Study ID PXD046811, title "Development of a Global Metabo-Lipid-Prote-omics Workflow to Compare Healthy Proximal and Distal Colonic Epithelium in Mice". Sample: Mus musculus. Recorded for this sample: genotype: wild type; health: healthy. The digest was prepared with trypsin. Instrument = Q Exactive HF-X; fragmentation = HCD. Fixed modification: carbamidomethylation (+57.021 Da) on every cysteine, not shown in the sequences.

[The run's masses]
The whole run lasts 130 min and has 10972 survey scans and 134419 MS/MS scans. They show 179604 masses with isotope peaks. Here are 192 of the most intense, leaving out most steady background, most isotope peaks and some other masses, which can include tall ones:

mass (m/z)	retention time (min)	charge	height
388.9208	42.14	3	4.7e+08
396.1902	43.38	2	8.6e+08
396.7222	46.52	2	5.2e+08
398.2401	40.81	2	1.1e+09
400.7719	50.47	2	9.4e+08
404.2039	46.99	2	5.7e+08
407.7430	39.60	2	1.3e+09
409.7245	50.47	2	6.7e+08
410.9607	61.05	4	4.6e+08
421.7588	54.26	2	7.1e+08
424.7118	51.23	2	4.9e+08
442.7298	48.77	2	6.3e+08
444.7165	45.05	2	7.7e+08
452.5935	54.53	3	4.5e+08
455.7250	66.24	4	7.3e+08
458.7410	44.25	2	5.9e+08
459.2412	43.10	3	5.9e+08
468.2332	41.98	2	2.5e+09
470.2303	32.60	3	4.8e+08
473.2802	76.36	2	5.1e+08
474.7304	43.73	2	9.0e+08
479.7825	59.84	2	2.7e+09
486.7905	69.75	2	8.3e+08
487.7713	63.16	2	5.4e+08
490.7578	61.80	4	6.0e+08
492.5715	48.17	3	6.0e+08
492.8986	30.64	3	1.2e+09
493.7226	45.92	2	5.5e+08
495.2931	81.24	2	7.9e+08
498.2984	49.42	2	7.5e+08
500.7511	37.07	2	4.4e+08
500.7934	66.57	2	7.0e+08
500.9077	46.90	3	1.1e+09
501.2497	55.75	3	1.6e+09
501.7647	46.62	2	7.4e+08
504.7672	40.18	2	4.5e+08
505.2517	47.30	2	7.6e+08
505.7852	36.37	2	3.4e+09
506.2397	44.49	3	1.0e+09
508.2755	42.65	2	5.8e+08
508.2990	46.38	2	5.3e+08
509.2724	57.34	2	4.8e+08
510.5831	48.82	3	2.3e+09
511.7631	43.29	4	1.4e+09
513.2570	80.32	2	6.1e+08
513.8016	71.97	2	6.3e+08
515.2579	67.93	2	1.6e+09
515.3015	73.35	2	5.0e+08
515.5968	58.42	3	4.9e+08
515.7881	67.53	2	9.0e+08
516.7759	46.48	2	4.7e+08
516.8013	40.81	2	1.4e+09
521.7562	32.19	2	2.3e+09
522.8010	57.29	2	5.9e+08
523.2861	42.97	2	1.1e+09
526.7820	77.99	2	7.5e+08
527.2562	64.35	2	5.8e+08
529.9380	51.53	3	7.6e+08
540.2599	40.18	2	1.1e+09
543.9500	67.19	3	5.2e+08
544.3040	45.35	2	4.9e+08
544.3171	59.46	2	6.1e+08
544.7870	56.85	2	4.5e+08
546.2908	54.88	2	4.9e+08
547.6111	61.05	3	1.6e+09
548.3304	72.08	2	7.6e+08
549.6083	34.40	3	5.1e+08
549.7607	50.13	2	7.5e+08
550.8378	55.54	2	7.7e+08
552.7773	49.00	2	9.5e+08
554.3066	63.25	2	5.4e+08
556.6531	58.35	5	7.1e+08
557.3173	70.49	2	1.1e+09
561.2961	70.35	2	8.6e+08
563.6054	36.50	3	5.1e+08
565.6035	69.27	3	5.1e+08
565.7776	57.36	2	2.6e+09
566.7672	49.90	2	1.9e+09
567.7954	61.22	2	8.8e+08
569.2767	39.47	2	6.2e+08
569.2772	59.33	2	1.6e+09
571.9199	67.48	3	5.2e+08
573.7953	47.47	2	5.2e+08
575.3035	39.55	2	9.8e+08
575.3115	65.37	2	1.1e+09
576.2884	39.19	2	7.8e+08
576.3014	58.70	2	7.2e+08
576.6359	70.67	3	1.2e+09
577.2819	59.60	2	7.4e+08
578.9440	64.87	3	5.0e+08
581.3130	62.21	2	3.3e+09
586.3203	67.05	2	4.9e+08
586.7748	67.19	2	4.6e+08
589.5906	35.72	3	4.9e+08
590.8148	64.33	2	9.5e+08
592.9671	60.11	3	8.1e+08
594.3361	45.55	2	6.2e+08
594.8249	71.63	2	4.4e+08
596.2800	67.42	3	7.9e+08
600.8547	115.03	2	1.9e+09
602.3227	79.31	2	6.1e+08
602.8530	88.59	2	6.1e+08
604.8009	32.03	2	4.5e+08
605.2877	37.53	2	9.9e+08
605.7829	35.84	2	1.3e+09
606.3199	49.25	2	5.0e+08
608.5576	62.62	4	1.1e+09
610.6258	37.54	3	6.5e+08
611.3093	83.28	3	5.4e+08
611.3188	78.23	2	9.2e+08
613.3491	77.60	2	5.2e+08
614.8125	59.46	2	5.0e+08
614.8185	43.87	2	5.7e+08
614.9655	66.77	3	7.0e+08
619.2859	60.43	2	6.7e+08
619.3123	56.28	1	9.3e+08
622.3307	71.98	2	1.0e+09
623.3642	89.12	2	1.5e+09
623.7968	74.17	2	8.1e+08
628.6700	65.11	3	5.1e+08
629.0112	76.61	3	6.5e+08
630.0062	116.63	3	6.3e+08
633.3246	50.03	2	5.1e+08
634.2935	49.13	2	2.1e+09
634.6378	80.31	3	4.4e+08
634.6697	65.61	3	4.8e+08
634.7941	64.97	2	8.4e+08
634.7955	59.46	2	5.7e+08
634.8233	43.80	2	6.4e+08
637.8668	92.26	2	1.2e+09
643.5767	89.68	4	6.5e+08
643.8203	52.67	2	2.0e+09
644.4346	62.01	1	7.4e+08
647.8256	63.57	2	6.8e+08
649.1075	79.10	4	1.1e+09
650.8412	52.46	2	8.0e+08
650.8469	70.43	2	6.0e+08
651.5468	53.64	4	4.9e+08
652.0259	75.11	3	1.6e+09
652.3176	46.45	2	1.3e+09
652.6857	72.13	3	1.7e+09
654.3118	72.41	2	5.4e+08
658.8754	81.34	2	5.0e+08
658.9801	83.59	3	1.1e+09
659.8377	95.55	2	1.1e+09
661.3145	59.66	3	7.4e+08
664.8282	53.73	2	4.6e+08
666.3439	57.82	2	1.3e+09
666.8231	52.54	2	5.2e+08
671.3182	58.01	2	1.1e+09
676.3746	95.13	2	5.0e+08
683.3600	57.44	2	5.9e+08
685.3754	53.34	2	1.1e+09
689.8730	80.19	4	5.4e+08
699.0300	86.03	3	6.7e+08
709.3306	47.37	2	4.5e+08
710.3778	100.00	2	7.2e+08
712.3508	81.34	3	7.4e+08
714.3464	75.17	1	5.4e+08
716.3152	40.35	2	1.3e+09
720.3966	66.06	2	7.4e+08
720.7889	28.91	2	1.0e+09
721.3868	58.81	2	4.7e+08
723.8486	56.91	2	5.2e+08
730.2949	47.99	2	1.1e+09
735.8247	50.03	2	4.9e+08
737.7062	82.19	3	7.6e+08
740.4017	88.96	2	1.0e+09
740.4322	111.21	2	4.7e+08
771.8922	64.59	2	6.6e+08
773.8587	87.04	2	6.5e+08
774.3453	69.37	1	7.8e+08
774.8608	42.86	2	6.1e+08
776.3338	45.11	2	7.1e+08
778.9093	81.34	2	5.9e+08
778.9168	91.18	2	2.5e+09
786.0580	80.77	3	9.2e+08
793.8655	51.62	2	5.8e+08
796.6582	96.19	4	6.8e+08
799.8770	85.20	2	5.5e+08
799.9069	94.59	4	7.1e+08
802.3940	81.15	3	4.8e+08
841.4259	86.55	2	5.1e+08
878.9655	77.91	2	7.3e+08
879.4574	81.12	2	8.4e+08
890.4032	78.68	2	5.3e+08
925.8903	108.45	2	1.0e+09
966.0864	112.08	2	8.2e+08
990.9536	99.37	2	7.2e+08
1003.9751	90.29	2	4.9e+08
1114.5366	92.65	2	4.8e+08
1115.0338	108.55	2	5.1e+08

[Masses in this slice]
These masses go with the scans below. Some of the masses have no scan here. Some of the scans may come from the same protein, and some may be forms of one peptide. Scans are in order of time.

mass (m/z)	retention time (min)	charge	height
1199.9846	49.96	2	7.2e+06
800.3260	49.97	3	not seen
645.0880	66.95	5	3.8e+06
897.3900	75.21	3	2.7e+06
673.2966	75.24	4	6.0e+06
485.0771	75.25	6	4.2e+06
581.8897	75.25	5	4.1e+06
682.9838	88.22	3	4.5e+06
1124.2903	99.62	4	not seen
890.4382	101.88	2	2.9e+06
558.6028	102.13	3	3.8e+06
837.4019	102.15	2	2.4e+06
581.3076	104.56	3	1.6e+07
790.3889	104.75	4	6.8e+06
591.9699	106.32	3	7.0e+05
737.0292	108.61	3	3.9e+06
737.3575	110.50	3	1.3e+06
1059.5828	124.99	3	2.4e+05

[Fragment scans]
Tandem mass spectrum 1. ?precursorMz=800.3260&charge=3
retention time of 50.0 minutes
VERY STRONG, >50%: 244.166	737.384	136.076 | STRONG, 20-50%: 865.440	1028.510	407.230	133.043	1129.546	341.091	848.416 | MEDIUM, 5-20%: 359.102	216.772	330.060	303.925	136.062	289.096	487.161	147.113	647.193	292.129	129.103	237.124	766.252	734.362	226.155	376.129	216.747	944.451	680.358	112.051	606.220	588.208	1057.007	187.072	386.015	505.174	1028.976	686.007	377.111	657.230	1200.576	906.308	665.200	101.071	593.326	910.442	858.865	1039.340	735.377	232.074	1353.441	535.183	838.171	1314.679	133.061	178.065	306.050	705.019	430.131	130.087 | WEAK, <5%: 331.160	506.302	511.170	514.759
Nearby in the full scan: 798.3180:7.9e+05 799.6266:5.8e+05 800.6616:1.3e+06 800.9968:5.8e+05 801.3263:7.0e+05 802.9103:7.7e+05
Best match: ESCQCTGTDCATYQGSSVYPK, probability 99%
Source protein: Tetraspanin-8 (Tspan8, Q8R3G9)
Fragment assignments:
- 101.071: immonium Q
- 129.103: y1-H2O
- 130.087: y1-NH3
- 133.043: immonium C(cam)
- 136.076: immonium Y
- 147.113: y1
- 226.155: y2-H2O
- 232.074: int. CA
- 244.166: y2
- 289.096: int. CQ
- 292.129: int. YQ
- 331.160: int. GSSV
- 359.102: b3-H2O
- 376.129: int. SCQ
- 377.111: b3
- 407.230: y3
- 487.161: b4-H2O
- 505.174: b4
- 506.302: y4
- 514.759: y9++
- 593.326: y5
- 647.193: b5-H2O
- 665.200: b5
- 680.358: y6
- 737.384: y7
- 766.252: b6
- 848.416: y8-NH3
- 858.865: y16-H2O++
- 865.440: y8
- 906.308: b8-H2O
- 1028.510: y9
- 1039.340: b9
- 1129.546: y10
- 1200.576: y11
- 1353.441: b12-H2O

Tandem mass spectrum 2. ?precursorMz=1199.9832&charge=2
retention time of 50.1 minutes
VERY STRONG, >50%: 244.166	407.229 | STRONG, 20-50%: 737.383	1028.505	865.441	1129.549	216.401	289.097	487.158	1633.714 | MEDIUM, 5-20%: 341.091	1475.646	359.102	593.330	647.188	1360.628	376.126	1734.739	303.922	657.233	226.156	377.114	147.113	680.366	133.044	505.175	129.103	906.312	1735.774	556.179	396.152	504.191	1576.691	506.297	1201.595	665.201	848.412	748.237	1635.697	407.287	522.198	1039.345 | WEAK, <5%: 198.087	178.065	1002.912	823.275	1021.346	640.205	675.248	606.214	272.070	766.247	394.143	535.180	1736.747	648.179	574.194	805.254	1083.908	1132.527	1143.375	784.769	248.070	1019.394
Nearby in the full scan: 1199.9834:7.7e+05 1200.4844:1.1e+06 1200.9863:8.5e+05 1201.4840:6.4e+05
The same neutral mass as scan 1, in a different charge state and at about the same time. Shared peaks include scan 1's y3, y4, y5, y6, y7, y8, y9 and y10.
Best match: ESCQCTGTDCATYQGSSVYPK, probability 99%
Source protein: Tetraspanin-8 (Tspan8, Q8R3G9)
Fragment assignments:
- 129.103: y1-H2O
- 133.044: immonium C(cam)
- 147.113: y1
- 226.156: y2-H2O
- 244.166: y2
- 248.070: int. SC
- 289.097: int. CQ
- 359.102: b3-H2O
- 376.126: int. SCQ
- 377.114: b3
- 407.229: y3
- 487.158: b4-H2O
- 505.175: b4
- 506.297: y4
- 593.330: y5
- 647.188: b5-H2O
- 648.179: b5-NH3
- 665.201: b5
- 680.366: y6
- 737.383: y7
- 748.237: b6-H2O
- 766.247: b6
- 805.254: b7-H2O
- 823.275: b7
- 848.412: y8-NH3
- 865.441: y8
- 906.312: b8-H2O
- 1021.346: b9-H2O
- 1028.505: y9
- 1039.345: b9
- 1129.549: y10
- 1360.628: y12
- 1475.646: y13
- 1576.691: y14
- 1633.714: y15

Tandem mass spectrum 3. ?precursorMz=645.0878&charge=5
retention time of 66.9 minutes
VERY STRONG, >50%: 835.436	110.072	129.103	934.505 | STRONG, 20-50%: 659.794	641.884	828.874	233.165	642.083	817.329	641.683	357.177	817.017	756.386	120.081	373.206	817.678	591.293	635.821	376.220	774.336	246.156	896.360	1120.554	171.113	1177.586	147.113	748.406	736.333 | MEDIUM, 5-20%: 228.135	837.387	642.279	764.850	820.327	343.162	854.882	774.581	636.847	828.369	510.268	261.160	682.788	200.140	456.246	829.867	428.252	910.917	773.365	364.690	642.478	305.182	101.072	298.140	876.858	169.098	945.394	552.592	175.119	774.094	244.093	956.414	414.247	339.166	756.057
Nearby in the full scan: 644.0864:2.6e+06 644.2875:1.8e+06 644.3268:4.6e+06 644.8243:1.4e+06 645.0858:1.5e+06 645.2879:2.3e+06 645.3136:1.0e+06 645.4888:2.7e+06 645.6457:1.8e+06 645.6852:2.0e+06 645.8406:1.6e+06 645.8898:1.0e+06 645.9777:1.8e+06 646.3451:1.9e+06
Best match: KCDKGAISCVNVHICDSPFHCTMEEAR, probability 90%
Source protein: Inorganic pyrophosphatase 2, mitochondrial (Ppa2, Q91VM9)
Fragment assignments:
- 110.072: immonium H
- 120.081: immonium F
- 175.119: y1
- 246.156: y2
- 641.683: prec-NH3^5
- 641.884: prec-NH3^5 13C
- 642.083: prec-NH3^5 13C2
- 642.279: prec-NH3^5 13C3
- 682.788: y11++
- 736.333: y6
- 756.386: b7-NH3
- 817.017: y20+++
- 820.327: y13++
- 876.858: y14++
- 896.360: y7
- 945.394: y15++
Further peaks fit a co-eluting peptide: LGGEVSCLVAGTK, 2+, precursor 645.84. Ions: y1 147.113, b2 171.113, b3 228.135, y3 305.182, b4 357.177, y4 376.220, b5 456.246, y7 748.406, y8 835.436, y9 934.505, y12 1177.586

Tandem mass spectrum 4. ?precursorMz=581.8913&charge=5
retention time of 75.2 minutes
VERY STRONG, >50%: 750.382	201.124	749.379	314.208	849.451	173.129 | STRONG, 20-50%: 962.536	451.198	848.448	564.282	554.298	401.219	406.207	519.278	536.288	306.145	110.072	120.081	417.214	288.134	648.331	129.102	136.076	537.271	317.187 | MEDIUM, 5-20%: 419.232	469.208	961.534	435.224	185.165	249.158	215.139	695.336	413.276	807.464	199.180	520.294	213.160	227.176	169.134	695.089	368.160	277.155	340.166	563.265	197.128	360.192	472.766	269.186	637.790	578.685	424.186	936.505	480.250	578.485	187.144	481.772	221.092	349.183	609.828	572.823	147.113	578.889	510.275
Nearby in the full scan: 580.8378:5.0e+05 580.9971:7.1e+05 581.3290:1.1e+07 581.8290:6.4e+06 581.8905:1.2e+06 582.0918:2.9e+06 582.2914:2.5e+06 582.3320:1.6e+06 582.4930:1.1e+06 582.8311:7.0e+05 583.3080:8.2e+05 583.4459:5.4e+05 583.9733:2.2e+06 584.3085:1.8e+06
Best match: KPVELGTHLQDYHIHGFDHNFCLK, probability 60%
Source protein: Galactose mutarotase (Galm, Q8K157), if the peptide is right
Fragment assignments:
- 110.072: immonium H
- 120.081: immonium F
- 129.102: y1-H2O
- 136.076: immonium Y
- 147.113: y1
- 563.265: y13+++
- 578.485: prec-NH3^5
- 578.685: prec-NH3^5 13C
- 578.889: prec-NH3^5 13C2
- 609.828: b11++
- 637.790: y10++

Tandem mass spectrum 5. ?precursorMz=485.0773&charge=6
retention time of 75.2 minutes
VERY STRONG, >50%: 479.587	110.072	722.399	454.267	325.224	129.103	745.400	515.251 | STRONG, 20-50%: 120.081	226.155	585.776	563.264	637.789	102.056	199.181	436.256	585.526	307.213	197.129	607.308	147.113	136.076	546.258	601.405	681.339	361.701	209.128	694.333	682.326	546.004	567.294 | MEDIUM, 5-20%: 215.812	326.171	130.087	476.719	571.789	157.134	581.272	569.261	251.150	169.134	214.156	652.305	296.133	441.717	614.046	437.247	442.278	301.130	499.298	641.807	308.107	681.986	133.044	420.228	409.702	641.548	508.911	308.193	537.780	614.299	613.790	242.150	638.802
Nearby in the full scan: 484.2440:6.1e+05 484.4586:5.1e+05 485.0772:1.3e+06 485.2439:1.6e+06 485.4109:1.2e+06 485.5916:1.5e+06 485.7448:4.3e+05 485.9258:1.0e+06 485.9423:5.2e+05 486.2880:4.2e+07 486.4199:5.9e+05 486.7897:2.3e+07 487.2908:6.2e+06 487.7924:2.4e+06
Best match: KPVELGTHLQDYHIHGFDHNFCLK, probability 99%
Source protein: Galactose mutarotase (Galm, Q8K157)
Fragment assignments:
- 102.056: immonium E
- 110.072: immonium H
- 120.081: immonium F
- 129.103: y1-H2O
- 130.087: y1-NH3
- 133.044: immonium C(cam)
- 136.076: immonium Y
- 147.113: y1
- 169.134: int. PV-CO
- 197.129: int. PV
- 209.128: b2-NH3
- 214.156: int. LQ-CO
- 226.155: b2
- 242.150: int. LQ
- 251.150: int. HL
- 296.133: int. GTH
- 301.130: int. YH
- 307.213: b3-H2O
- 308.107: int. FC
- 308.193: b3-NH3
- 325.224: b3
- 326.171: int. PVE
- 409.702: y6++
- 420.228: y3
- 436.256: b4-H2O
- 454.267: b4
- 508.911: y12+++
- 563.264: y13+++
- 567.294: y4
- 569.261: y9++
- 637.789: y10++
- 681.339: y5
- 681.986: y16+++
- 682.326: y16+++ 13C
- 694.333: y11++

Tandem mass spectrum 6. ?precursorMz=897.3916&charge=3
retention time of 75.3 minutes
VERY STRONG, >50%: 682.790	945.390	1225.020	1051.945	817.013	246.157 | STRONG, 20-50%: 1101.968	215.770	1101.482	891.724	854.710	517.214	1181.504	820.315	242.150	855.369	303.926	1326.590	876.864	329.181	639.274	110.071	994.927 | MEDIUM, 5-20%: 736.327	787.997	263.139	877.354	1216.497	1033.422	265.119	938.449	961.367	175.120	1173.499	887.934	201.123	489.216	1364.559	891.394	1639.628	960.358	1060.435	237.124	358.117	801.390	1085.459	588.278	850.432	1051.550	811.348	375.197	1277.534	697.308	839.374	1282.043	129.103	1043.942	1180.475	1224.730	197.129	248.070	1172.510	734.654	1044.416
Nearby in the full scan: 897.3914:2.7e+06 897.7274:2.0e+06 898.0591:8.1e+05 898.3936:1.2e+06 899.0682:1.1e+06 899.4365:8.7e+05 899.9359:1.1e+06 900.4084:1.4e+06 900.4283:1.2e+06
Relative to scan 3, the neutral mass is about 531.25 Da lighter. Shared peaks include scan 3's y1, y2, y6, y11++, y13++, y14++, y15++ and y20+++.
Best match: GAISCVNVHICDSPFHCTMEEAR, probability 99%
Source protein: Inorganic pyrophosphatase 2, mitochondrial (Ppa2, Q91VM9)
Fragment assignments:
- 110.071: immonium H
- 175.120: y1
- 201.123: int. IS
- 242.150: b3
- 246.157: y2
- 248.070: int. SC
- 329.181: b4
- 375.197: y3
- 489.216: b5
- 517.214: y8++
- 588.278: b6
- 639.274: y10++
- 682.790: y11++
- 736.327: y6
- 801.390: b8
- 817.013: y20+++
- 820.315: y13++
- 854.710: y21+++
- 876.864: y14++
- 891.394: prec-H2O+++
- 891.724: prec-NH3+++
- 938.449: b9
- 945.390: y15++
- 994.927: y16++
- 1033.422: y8
- 1051.550: b10
- 1051.945: y17++
- 1085.459: b19-NH3++
- 1101.482: y18++
- 1172.510: y19-H2O++
- 1180.475: y9
- 1181.504: y19++
- 1216.497: y20-NH3++
- 1225.020: y20++
- 1277.534: y10
- 1326.590: b12
- 1364.559: y11
- 1639.628: y13

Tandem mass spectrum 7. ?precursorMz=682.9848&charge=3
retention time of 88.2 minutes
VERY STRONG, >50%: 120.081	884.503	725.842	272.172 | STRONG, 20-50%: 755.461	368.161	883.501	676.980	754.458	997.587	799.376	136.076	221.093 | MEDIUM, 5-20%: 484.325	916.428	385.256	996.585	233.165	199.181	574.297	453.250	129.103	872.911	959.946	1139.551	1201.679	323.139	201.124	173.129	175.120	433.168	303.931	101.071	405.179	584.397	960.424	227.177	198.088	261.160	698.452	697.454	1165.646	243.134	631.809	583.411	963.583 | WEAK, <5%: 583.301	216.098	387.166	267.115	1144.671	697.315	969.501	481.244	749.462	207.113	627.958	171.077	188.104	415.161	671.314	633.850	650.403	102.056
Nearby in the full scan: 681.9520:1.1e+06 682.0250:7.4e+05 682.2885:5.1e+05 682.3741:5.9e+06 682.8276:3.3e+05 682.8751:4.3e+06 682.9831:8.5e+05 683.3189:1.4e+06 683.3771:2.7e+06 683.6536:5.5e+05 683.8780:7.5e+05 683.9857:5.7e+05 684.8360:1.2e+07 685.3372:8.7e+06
Best match: QSSFFGMDRPSQLRDEF, probability 90%
Source protein: GDP-fucose protein O-fucosyltransferase 1 (Pofut1, Q91ZW2)
Fragment assignments:
- 101.071: a1
- 102.056: immonium E
- 120.081: immonium F
- 188.104: a2
- 198.088: b2-H2O
- 216.098: b2
- 433.168: b4-NH3
- 574.297: y9++
- 631.809: y10++
- 676.980: prec-H2O+++
- 725.842: y12++
- 799.376: y13++
- 872.911: y14++
- 916.428: y15++
- 959.946: y16++
Further peaks fit a co-eluting peptide: YGFIEGNVVIPR, 2+, precursor 682.37. Ions: y1 175.120, b2 221.093, y2 272.172, b3 368.161, y3 385.256, b4 481.244, y4 484.325, y7 754.458, y8 883.501, y9 996.585

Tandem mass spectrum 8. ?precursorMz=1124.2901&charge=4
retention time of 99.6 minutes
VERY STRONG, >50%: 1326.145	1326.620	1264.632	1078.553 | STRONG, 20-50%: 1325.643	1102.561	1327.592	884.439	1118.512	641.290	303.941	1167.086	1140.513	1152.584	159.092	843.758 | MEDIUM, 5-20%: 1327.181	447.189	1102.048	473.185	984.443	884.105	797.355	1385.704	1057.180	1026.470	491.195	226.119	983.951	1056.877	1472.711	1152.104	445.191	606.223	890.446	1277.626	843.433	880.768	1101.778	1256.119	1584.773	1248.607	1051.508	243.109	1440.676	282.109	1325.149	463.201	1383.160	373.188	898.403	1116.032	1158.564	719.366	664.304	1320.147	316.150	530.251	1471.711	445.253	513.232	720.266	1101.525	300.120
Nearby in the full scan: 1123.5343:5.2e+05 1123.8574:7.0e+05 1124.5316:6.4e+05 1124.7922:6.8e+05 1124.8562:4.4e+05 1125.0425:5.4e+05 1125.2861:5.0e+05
Best match: HSGLCLETQNWPDSVNQPQFPPALLRPGEEYNHTTWFK, probability 60%
Source protein: Galactose mutarotase (Galm, Q8K157), if the peptide is right
Fragment assignments:
- 159.092: immonium W
- 282.109: int. PDS-H2O
- 300.120: int. PDS
- 373.188: int. PQF
- 513.232: int. PDSVN
- 641.290: int. PDSVNQ
- 719.366: y18+++
- 797.355: b7
- 843.433: y21+++
- 898.403: b8
- 983.951: b17++
- 1026.470: b9
- 1056.877: y27+++
- 1078.553: y18++
- 1140.513: b10
- 1152.104: y19++
- 1256.119: y21-NH3++
- 1264.632: y21++
- 1320.147: y22-NH3++
- 1385.704: y23++
- 1584.773: y27++

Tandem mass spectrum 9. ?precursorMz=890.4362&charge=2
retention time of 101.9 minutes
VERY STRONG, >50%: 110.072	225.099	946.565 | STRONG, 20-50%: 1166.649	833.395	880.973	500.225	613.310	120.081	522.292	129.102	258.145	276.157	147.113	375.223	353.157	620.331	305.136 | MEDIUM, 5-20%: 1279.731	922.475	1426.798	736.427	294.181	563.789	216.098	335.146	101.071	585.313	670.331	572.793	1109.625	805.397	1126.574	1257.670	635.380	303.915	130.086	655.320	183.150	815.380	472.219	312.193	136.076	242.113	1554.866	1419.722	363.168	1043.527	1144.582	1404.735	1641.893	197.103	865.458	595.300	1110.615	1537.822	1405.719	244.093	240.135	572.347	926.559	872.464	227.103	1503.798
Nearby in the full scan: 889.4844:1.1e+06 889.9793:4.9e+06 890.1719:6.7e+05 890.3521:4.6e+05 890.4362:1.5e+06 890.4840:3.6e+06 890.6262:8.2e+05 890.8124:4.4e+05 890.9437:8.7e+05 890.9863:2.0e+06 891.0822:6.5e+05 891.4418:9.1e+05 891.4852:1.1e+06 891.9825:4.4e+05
Best match: STATPLTMTMCLPDLK, probability 60%
Source protein: GDP-fucose protein O-fucosyltransferase 1 (Pofut1, Q91ZW2), if the peptide is right
Fragment assignments:
- 129.102: y1-H2O
- 130.086: y1-NH3
- 147.113: y1
- 242.113: b3-H2O
- 375.223: y3
- 1419.722: y12

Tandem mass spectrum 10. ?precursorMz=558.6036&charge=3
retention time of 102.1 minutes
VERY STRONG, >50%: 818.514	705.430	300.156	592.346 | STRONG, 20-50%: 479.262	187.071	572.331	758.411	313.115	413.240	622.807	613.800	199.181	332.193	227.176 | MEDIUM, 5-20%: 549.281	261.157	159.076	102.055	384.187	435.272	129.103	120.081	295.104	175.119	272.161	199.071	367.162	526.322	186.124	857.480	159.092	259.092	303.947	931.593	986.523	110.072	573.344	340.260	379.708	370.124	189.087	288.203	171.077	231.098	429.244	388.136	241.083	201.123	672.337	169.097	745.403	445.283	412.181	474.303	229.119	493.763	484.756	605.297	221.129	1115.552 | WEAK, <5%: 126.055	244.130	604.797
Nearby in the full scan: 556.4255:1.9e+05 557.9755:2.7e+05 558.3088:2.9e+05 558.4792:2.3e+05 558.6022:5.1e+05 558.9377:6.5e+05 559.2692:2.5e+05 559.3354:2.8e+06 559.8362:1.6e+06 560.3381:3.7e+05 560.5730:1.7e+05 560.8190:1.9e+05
Best match: ESNVEEEVWHFLR, probability 99%
Source protein: Inorganic pyrophosphatase 2, mitochondrial (Ppa2, Q91VM9)
Fragment assignments:
- 102.055: a1
- 110.072: immonium H
- 120.081: immonium F
- 159.092: immonium W
- 175.119: y1
- 189.087: a2
- 199.071: b2-H2O
- 288.203: y2
- 313.115: b3-H2O
- 370.124: int. EEE-H2O
- 379.708: y5++
- 388.136: int. EEE
- 412.181: b4-H2O
- 429.244: y6++
- 435.272: y3
- 484.756: y7-H2O++
- 493.763: y7++
- 549.281: y8-H2O++
- 572.331: y4
- 613.800: y9-H2O++
- 622.807: y9++
- 672.337: y10++
- 758.411: y5
- 857.480: y6
- 986.523: y7
Further peaks fit a co-eluting peptide: DALLLIFANK, 2+, precursor 559.34. Ions: b2 187.071, y2 261.157, b3 300.156, y3 332.193, b4 413.240, y4 479.262, b5 526.322, y5 592.346, y6 705.430, y7 818.514, y8 931.593

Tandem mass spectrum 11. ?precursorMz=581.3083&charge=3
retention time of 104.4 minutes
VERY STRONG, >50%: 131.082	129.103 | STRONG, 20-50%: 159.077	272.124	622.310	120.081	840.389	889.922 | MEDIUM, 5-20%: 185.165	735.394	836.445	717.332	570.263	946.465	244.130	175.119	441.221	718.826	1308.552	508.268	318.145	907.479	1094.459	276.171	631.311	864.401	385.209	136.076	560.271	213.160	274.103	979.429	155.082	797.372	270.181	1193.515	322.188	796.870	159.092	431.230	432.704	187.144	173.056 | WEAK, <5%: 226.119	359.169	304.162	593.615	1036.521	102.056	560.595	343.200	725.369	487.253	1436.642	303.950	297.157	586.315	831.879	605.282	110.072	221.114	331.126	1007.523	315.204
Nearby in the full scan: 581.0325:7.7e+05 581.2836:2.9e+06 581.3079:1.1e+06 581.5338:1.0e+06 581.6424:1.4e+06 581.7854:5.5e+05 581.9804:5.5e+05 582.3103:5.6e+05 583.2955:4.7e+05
Best match: FKPGYLEATLNWFR, probability 99%
Source protein: Inorganic pyrophosphatase 2, mitochondrial (Ppa2, Q91VM9)
Fragment assignments:
- 102.056: immonium E
- 120.081: immonium F
- 136.076: immonium Y
- 159.092: immonium W
- 175.119: y1
- 276.171: b2
- 297.157: b5++
- 318.145: int. PGY
- 322.188: y2
- 431.230: int. PGYL
- 508.268: y3
- 560.271: int. PGYLE
- 605.282: y4-NH3
- 622.310: y4
- 631.311: int. PGYLEA
- 725.369: y12-NH3++
- 735.394: y5
- 836.445: y6
- 907.479: y7
- 1007.523: b9
- 1036.521: y8
Further peaks fit a co-eluting peptide: SADGVIVSGVKDVDDFFEHER, 4+, precursor 581.03. Ions: b2 159.077, b3 274.103, y2 304.162, b4 331.126, y3 441.221, y4 570.263, y5 717.332, y6 864.401, y7 979.429, y8 1094.459, y10 1308.552, y11 1436.642

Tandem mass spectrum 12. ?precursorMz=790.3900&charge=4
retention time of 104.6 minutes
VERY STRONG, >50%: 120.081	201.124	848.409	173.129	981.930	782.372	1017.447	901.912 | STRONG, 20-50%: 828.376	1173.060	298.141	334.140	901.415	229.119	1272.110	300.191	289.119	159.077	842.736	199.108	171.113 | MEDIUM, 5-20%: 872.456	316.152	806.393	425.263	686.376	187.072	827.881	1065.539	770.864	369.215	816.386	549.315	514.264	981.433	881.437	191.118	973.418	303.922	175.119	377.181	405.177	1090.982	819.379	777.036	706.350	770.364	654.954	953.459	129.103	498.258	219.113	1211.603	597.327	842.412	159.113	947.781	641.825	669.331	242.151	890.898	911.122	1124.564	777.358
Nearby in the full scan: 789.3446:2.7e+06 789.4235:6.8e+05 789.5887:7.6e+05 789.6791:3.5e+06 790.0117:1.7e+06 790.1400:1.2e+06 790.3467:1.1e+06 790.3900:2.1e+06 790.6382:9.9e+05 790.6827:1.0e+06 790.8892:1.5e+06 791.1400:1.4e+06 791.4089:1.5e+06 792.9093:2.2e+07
Best match: SLVESVPTPSMNKESNVEEEVWHFLRN with an M+1 precursor, probability 90%
Source protein: Inorganic pyrophosphatase 2, mitochondrial (Ppa2, Q91VM9)
Fragment assignments:
- 120.081: immonium F
- 171.113: int. PT-CO
- 173.129: a2
- 199.108: int. PT
- 201.124: b2
- 229.119: int. VE
- 298.141: int. VES-H2O
- 300.191: b3
- 316.152: int. VES
- 498.258: b5-H2O
- 549.315: y4
- 597.327: b6-H2O
- 686.376: y5
- 782.372: y19+++
- 842.412: b16-NH3++
- 848.409: y21+++
- 872.456: y6
- 881.437: y22+++
- 953.459: y24+++
- 1173.060: y19++
- 1211.603: y9-H2O
- 1272.110: y21++

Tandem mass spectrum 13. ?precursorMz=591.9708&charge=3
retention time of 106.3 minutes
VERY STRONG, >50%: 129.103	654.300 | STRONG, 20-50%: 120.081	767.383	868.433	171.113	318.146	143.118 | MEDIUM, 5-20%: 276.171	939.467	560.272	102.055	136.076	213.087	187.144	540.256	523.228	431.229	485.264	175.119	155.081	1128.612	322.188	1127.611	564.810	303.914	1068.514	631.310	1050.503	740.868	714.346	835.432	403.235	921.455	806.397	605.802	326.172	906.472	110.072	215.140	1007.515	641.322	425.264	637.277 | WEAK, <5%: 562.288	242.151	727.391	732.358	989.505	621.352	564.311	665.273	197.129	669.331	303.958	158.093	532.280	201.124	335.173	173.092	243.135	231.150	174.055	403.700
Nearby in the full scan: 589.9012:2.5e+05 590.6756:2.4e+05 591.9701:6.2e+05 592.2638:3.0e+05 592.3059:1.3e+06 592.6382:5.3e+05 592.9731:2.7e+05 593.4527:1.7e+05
Compared with scan 11, the neutral mass is about 31.99 Da heavier. The peaks in common include scan 11's b2, b9, y1 and y2. Moved by the same mass: that scan's y3 to 540.256, y4 to 654.300, y5 to 767.383, y6 to 868.433, y7 to 939.467.
Best match: FKPGYLEATLNW[+31.9898]FR, probability 90%
Source protein: Inorganic pyrophosphatase 2, mitochondrial (Ppa2, Q91VM9)
Fragment assignments:
- 102.055: immonium E
- 120.081: immonium F
- 136.076: immonium Y
- 155.081: int. PG
- 158.093: y1-NH3
- 173.092: int. AT
- 175.119: y1
- 187.144: int. TL-CO
- 197.129: int. TL-H2O
- 215.140: int. TL
- 243.135: int. LE
- 276.171: b2
- 318.146: int. PGY
- 322.188: y2
- 431.229: int. PGYL
- 523.228: y3-NH3
- 540.256: y3
- 560.272: int. PGYLE
- 631.310: int. PGYLEA
- 637.277: y4-NH3
- 654.300: y4
- 740.868: y12-H2O++
- 767.383: y5
- 835.432: b7
- 868.433: y6
- 906.472: b8
- 921.455: y7-H2O
- 939.467: y7
- 989.505: b9-H2O
- 1007.515: b9
- 1050.503: y8-H2O
- 1068.514: y8

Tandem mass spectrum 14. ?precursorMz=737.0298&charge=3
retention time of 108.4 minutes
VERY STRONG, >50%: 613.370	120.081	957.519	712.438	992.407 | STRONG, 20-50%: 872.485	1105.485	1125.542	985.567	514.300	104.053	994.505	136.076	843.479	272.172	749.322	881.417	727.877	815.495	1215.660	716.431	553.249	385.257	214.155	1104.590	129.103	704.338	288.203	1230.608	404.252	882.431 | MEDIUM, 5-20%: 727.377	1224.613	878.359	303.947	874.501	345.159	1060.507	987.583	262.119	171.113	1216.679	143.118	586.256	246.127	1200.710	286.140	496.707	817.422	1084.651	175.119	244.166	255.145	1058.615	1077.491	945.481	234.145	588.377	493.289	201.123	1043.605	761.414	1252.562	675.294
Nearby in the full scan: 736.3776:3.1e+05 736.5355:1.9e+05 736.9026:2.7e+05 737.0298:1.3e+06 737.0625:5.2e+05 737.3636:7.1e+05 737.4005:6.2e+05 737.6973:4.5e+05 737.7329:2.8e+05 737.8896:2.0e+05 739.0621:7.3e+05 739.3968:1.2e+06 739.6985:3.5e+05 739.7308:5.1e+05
Best match: ARNDEYENLFNMVVEIPR, probability 99%
Source protein: Inorganic pyrophosphatase 2, mitochondrial (Ppa2, Q91VM9)
Fragment assignments:
- 104.053: immonium M
- 120.081: immonium F
- 136.076: immonium Y
- 175.119: y1
- 255.145: y2-NH3
- 262.119: int. FN
- 272.172: y2
- 345.159: int. NMV
- 385.257: y3
- 496.707: b8++
- 514.300: y4
- 553.249: b9++
- 586.256: b5
- 613.370: y5
- 675.294: b11-NH3++
- 712.438: y6
- 749.322: b6
- 843.479: y7
- 878.359: b7
- 957.519: y8
- 992.407: b8
- 1060.507: y17-H2O++
- 1077.491: a9
- 1104.590: y9
- 1105.485: b9
- 1252.562: b10
Further peaks fit a co-eluting peptide: FRIDFSDIMVLGDINTKPK, 3+, precursor 737.07. Ions: y2 244.166, y8 872.485, b7 881.417, y9 985.567, b8 994.505, b9 1125.542, b10 1224.613

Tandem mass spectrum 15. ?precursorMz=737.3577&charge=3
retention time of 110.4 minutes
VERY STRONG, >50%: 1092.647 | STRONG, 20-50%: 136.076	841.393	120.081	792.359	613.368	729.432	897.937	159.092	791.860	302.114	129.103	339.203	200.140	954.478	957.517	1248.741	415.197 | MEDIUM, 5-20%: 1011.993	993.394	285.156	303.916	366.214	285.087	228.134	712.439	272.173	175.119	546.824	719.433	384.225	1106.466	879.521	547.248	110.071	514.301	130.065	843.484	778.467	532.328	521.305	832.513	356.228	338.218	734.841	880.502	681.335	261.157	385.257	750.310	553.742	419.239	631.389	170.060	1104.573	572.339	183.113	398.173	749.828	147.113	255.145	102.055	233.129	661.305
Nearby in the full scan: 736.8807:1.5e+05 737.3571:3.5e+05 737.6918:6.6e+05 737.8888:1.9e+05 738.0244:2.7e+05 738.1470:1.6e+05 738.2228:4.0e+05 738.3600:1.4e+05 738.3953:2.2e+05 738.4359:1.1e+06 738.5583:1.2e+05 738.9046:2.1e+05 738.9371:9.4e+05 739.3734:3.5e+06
Relative to scan 14, this peptide measures about 0.98 Da heavier. Shared peaks include that scan's y1, y2, y3, y4, y5, y6, y7 and y8. Shifted by that mass, divided by the ion's charge: that scan's b6 to 750.310, b8 to 993.394, b9 to 1106.466, b9++ to 553.742.
Best match: ARN[+0.9840]DEYENLFNMVVEIPR, probability 85%; ARNDEYEN[+0.9840]LFNMVVEIPR, probability 5%
The fragments leave the site open.
Source protein: Inorganic pyrophosphatase 2, mitochondrial (Ppa2, Q91VM9)
Fragment assignments for the leading candidate:
- 102.055: immonium E
- 120.081: immonium F
- 136.076: immonium Y
- 175.119: y1
- 255.145: y2-NH3
- 272.173: y2
- 385.257: y3
- 514.301: y4
- 553.742: b9++
- 613.368: y5
- 712.439: y6
- 749.828: b12++
- 750.310: b6
- 843.484: y7
- 957.517: y8
- 993.394: b8
- 1106.466: b9

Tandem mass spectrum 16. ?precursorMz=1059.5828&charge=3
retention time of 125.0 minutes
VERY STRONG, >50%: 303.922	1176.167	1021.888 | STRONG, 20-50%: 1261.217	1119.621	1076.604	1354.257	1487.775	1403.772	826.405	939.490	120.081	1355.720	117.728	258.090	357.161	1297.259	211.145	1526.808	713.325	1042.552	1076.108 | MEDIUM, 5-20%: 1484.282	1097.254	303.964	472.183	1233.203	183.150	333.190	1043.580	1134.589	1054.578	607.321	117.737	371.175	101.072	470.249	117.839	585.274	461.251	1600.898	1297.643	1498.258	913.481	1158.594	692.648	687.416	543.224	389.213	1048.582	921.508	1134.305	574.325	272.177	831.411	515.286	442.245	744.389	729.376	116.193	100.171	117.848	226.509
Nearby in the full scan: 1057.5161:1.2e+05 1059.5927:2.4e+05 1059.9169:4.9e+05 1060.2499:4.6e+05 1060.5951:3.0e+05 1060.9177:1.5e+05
Best match: IPCVDAGLISPLVQLLNSKDQEVLLQTGR, probability 99%
Source protein: Rap1 GTPase-GDP dissociation stimulator 1 (Rap1gds1, E9Q912)
Fragment assignments:
- 101.072: immonium Q
- 183.150: a2
- 211.145: b2
- 258.090: int. PC
- 333.190: y3
- 357.161: int. PCV
- 371.175: b3
- 442.245: a4
- 461.251: y4
- 470.249: b4
- 472.183: int. PCVD
- 543.224: int. PCVDA
- 574.325: y5
- 585.274: b5
- 687.416: y6
- 713.325: b7
- 744.389: y13++
- 826.405: b8
- 921.508: y16++
- 939.490: b9
- 1021.888: y28+++
- 1043.580: y9
- 1076.108: y19++
- 1076.604: y19++ 13C
- 1119.621: y20++
- 1158.594: y10
- 1176.167: y21++
- 1261.217: y23++
- 1354.257: y25++
- 1355.720: y12-H2O
- 1403.772: y26++
- 1487.775: y13

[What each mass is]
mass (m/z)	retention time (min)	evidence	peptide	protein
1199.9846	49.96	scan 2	ESCQCTGTDCATYQGSSVYPK	Tspan8
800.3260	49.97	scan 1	ESCQCTGTDCATYQGSSVYPK	Tspan8
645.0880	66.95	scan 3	KCDKGAISCVNVHICDSPFHCTMEEAR	Ppa2
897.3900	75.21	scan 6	GAISCVNVHICDSPFHCTMEEAR	Ppa2
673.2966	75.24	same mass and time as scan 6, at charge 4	GAISCVNVHICDSPFHCTMEEAR	Ppa2
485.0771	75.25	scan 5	KPVELGTHLQDYHIHGFDHNFCLK	Galm
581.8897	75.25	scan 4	KPVELGTHLQDYHIHGFDHNFCLK (uncertain)	Galm, if the peptide is right
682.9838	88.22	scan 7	QSSFFGMDRPSQLRDEF	Pofut1
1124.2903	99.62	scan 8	HSGLCLETQNWPDSVNQPQFPPALLRPGEEYNHTTWFK (uncertain)	Galm, if the peptide is right
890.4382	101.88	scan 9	STATPLTMTMCLPDLK (uncertain)	Pofut1, if the peptide is right
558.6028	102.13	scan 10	ESNVEEEVWHFLR	Ppa2
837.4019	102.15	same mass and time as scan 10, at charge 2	ESNVEEEVWHFLR	Ppa2
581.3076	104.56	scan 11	FKPGYLEATLNWFR	Ppa2
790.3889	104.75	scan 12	SLVESVPTPSMNKESNVEEEVWHFLRN with an M+1 precursor	Ppa2
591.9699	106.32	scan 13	FKPGYLEATLNW[+31.9898]FR	Ppa2
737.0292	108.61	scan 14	ARNDEYENLFNMVVEIPR	Ppa2
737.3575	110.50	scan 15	ARN[+0.9840]DEYENLFNMVVEIPR (site uncertain)	Ppa2
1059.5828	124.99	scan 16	IPCVDAGLISPLVQLLNSKDQEVLLQTGR	Rap1gds1

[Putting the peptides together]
- Scans 3, 6, 10, 11, 12, 13, 14 and 15: 6 peptides of Inorganic pyrophosphatase 2, mitochondrial (Ppa2, Q91VM9). These scans cover residues 78-95, 221-234 and 277-330 of its 330 residues.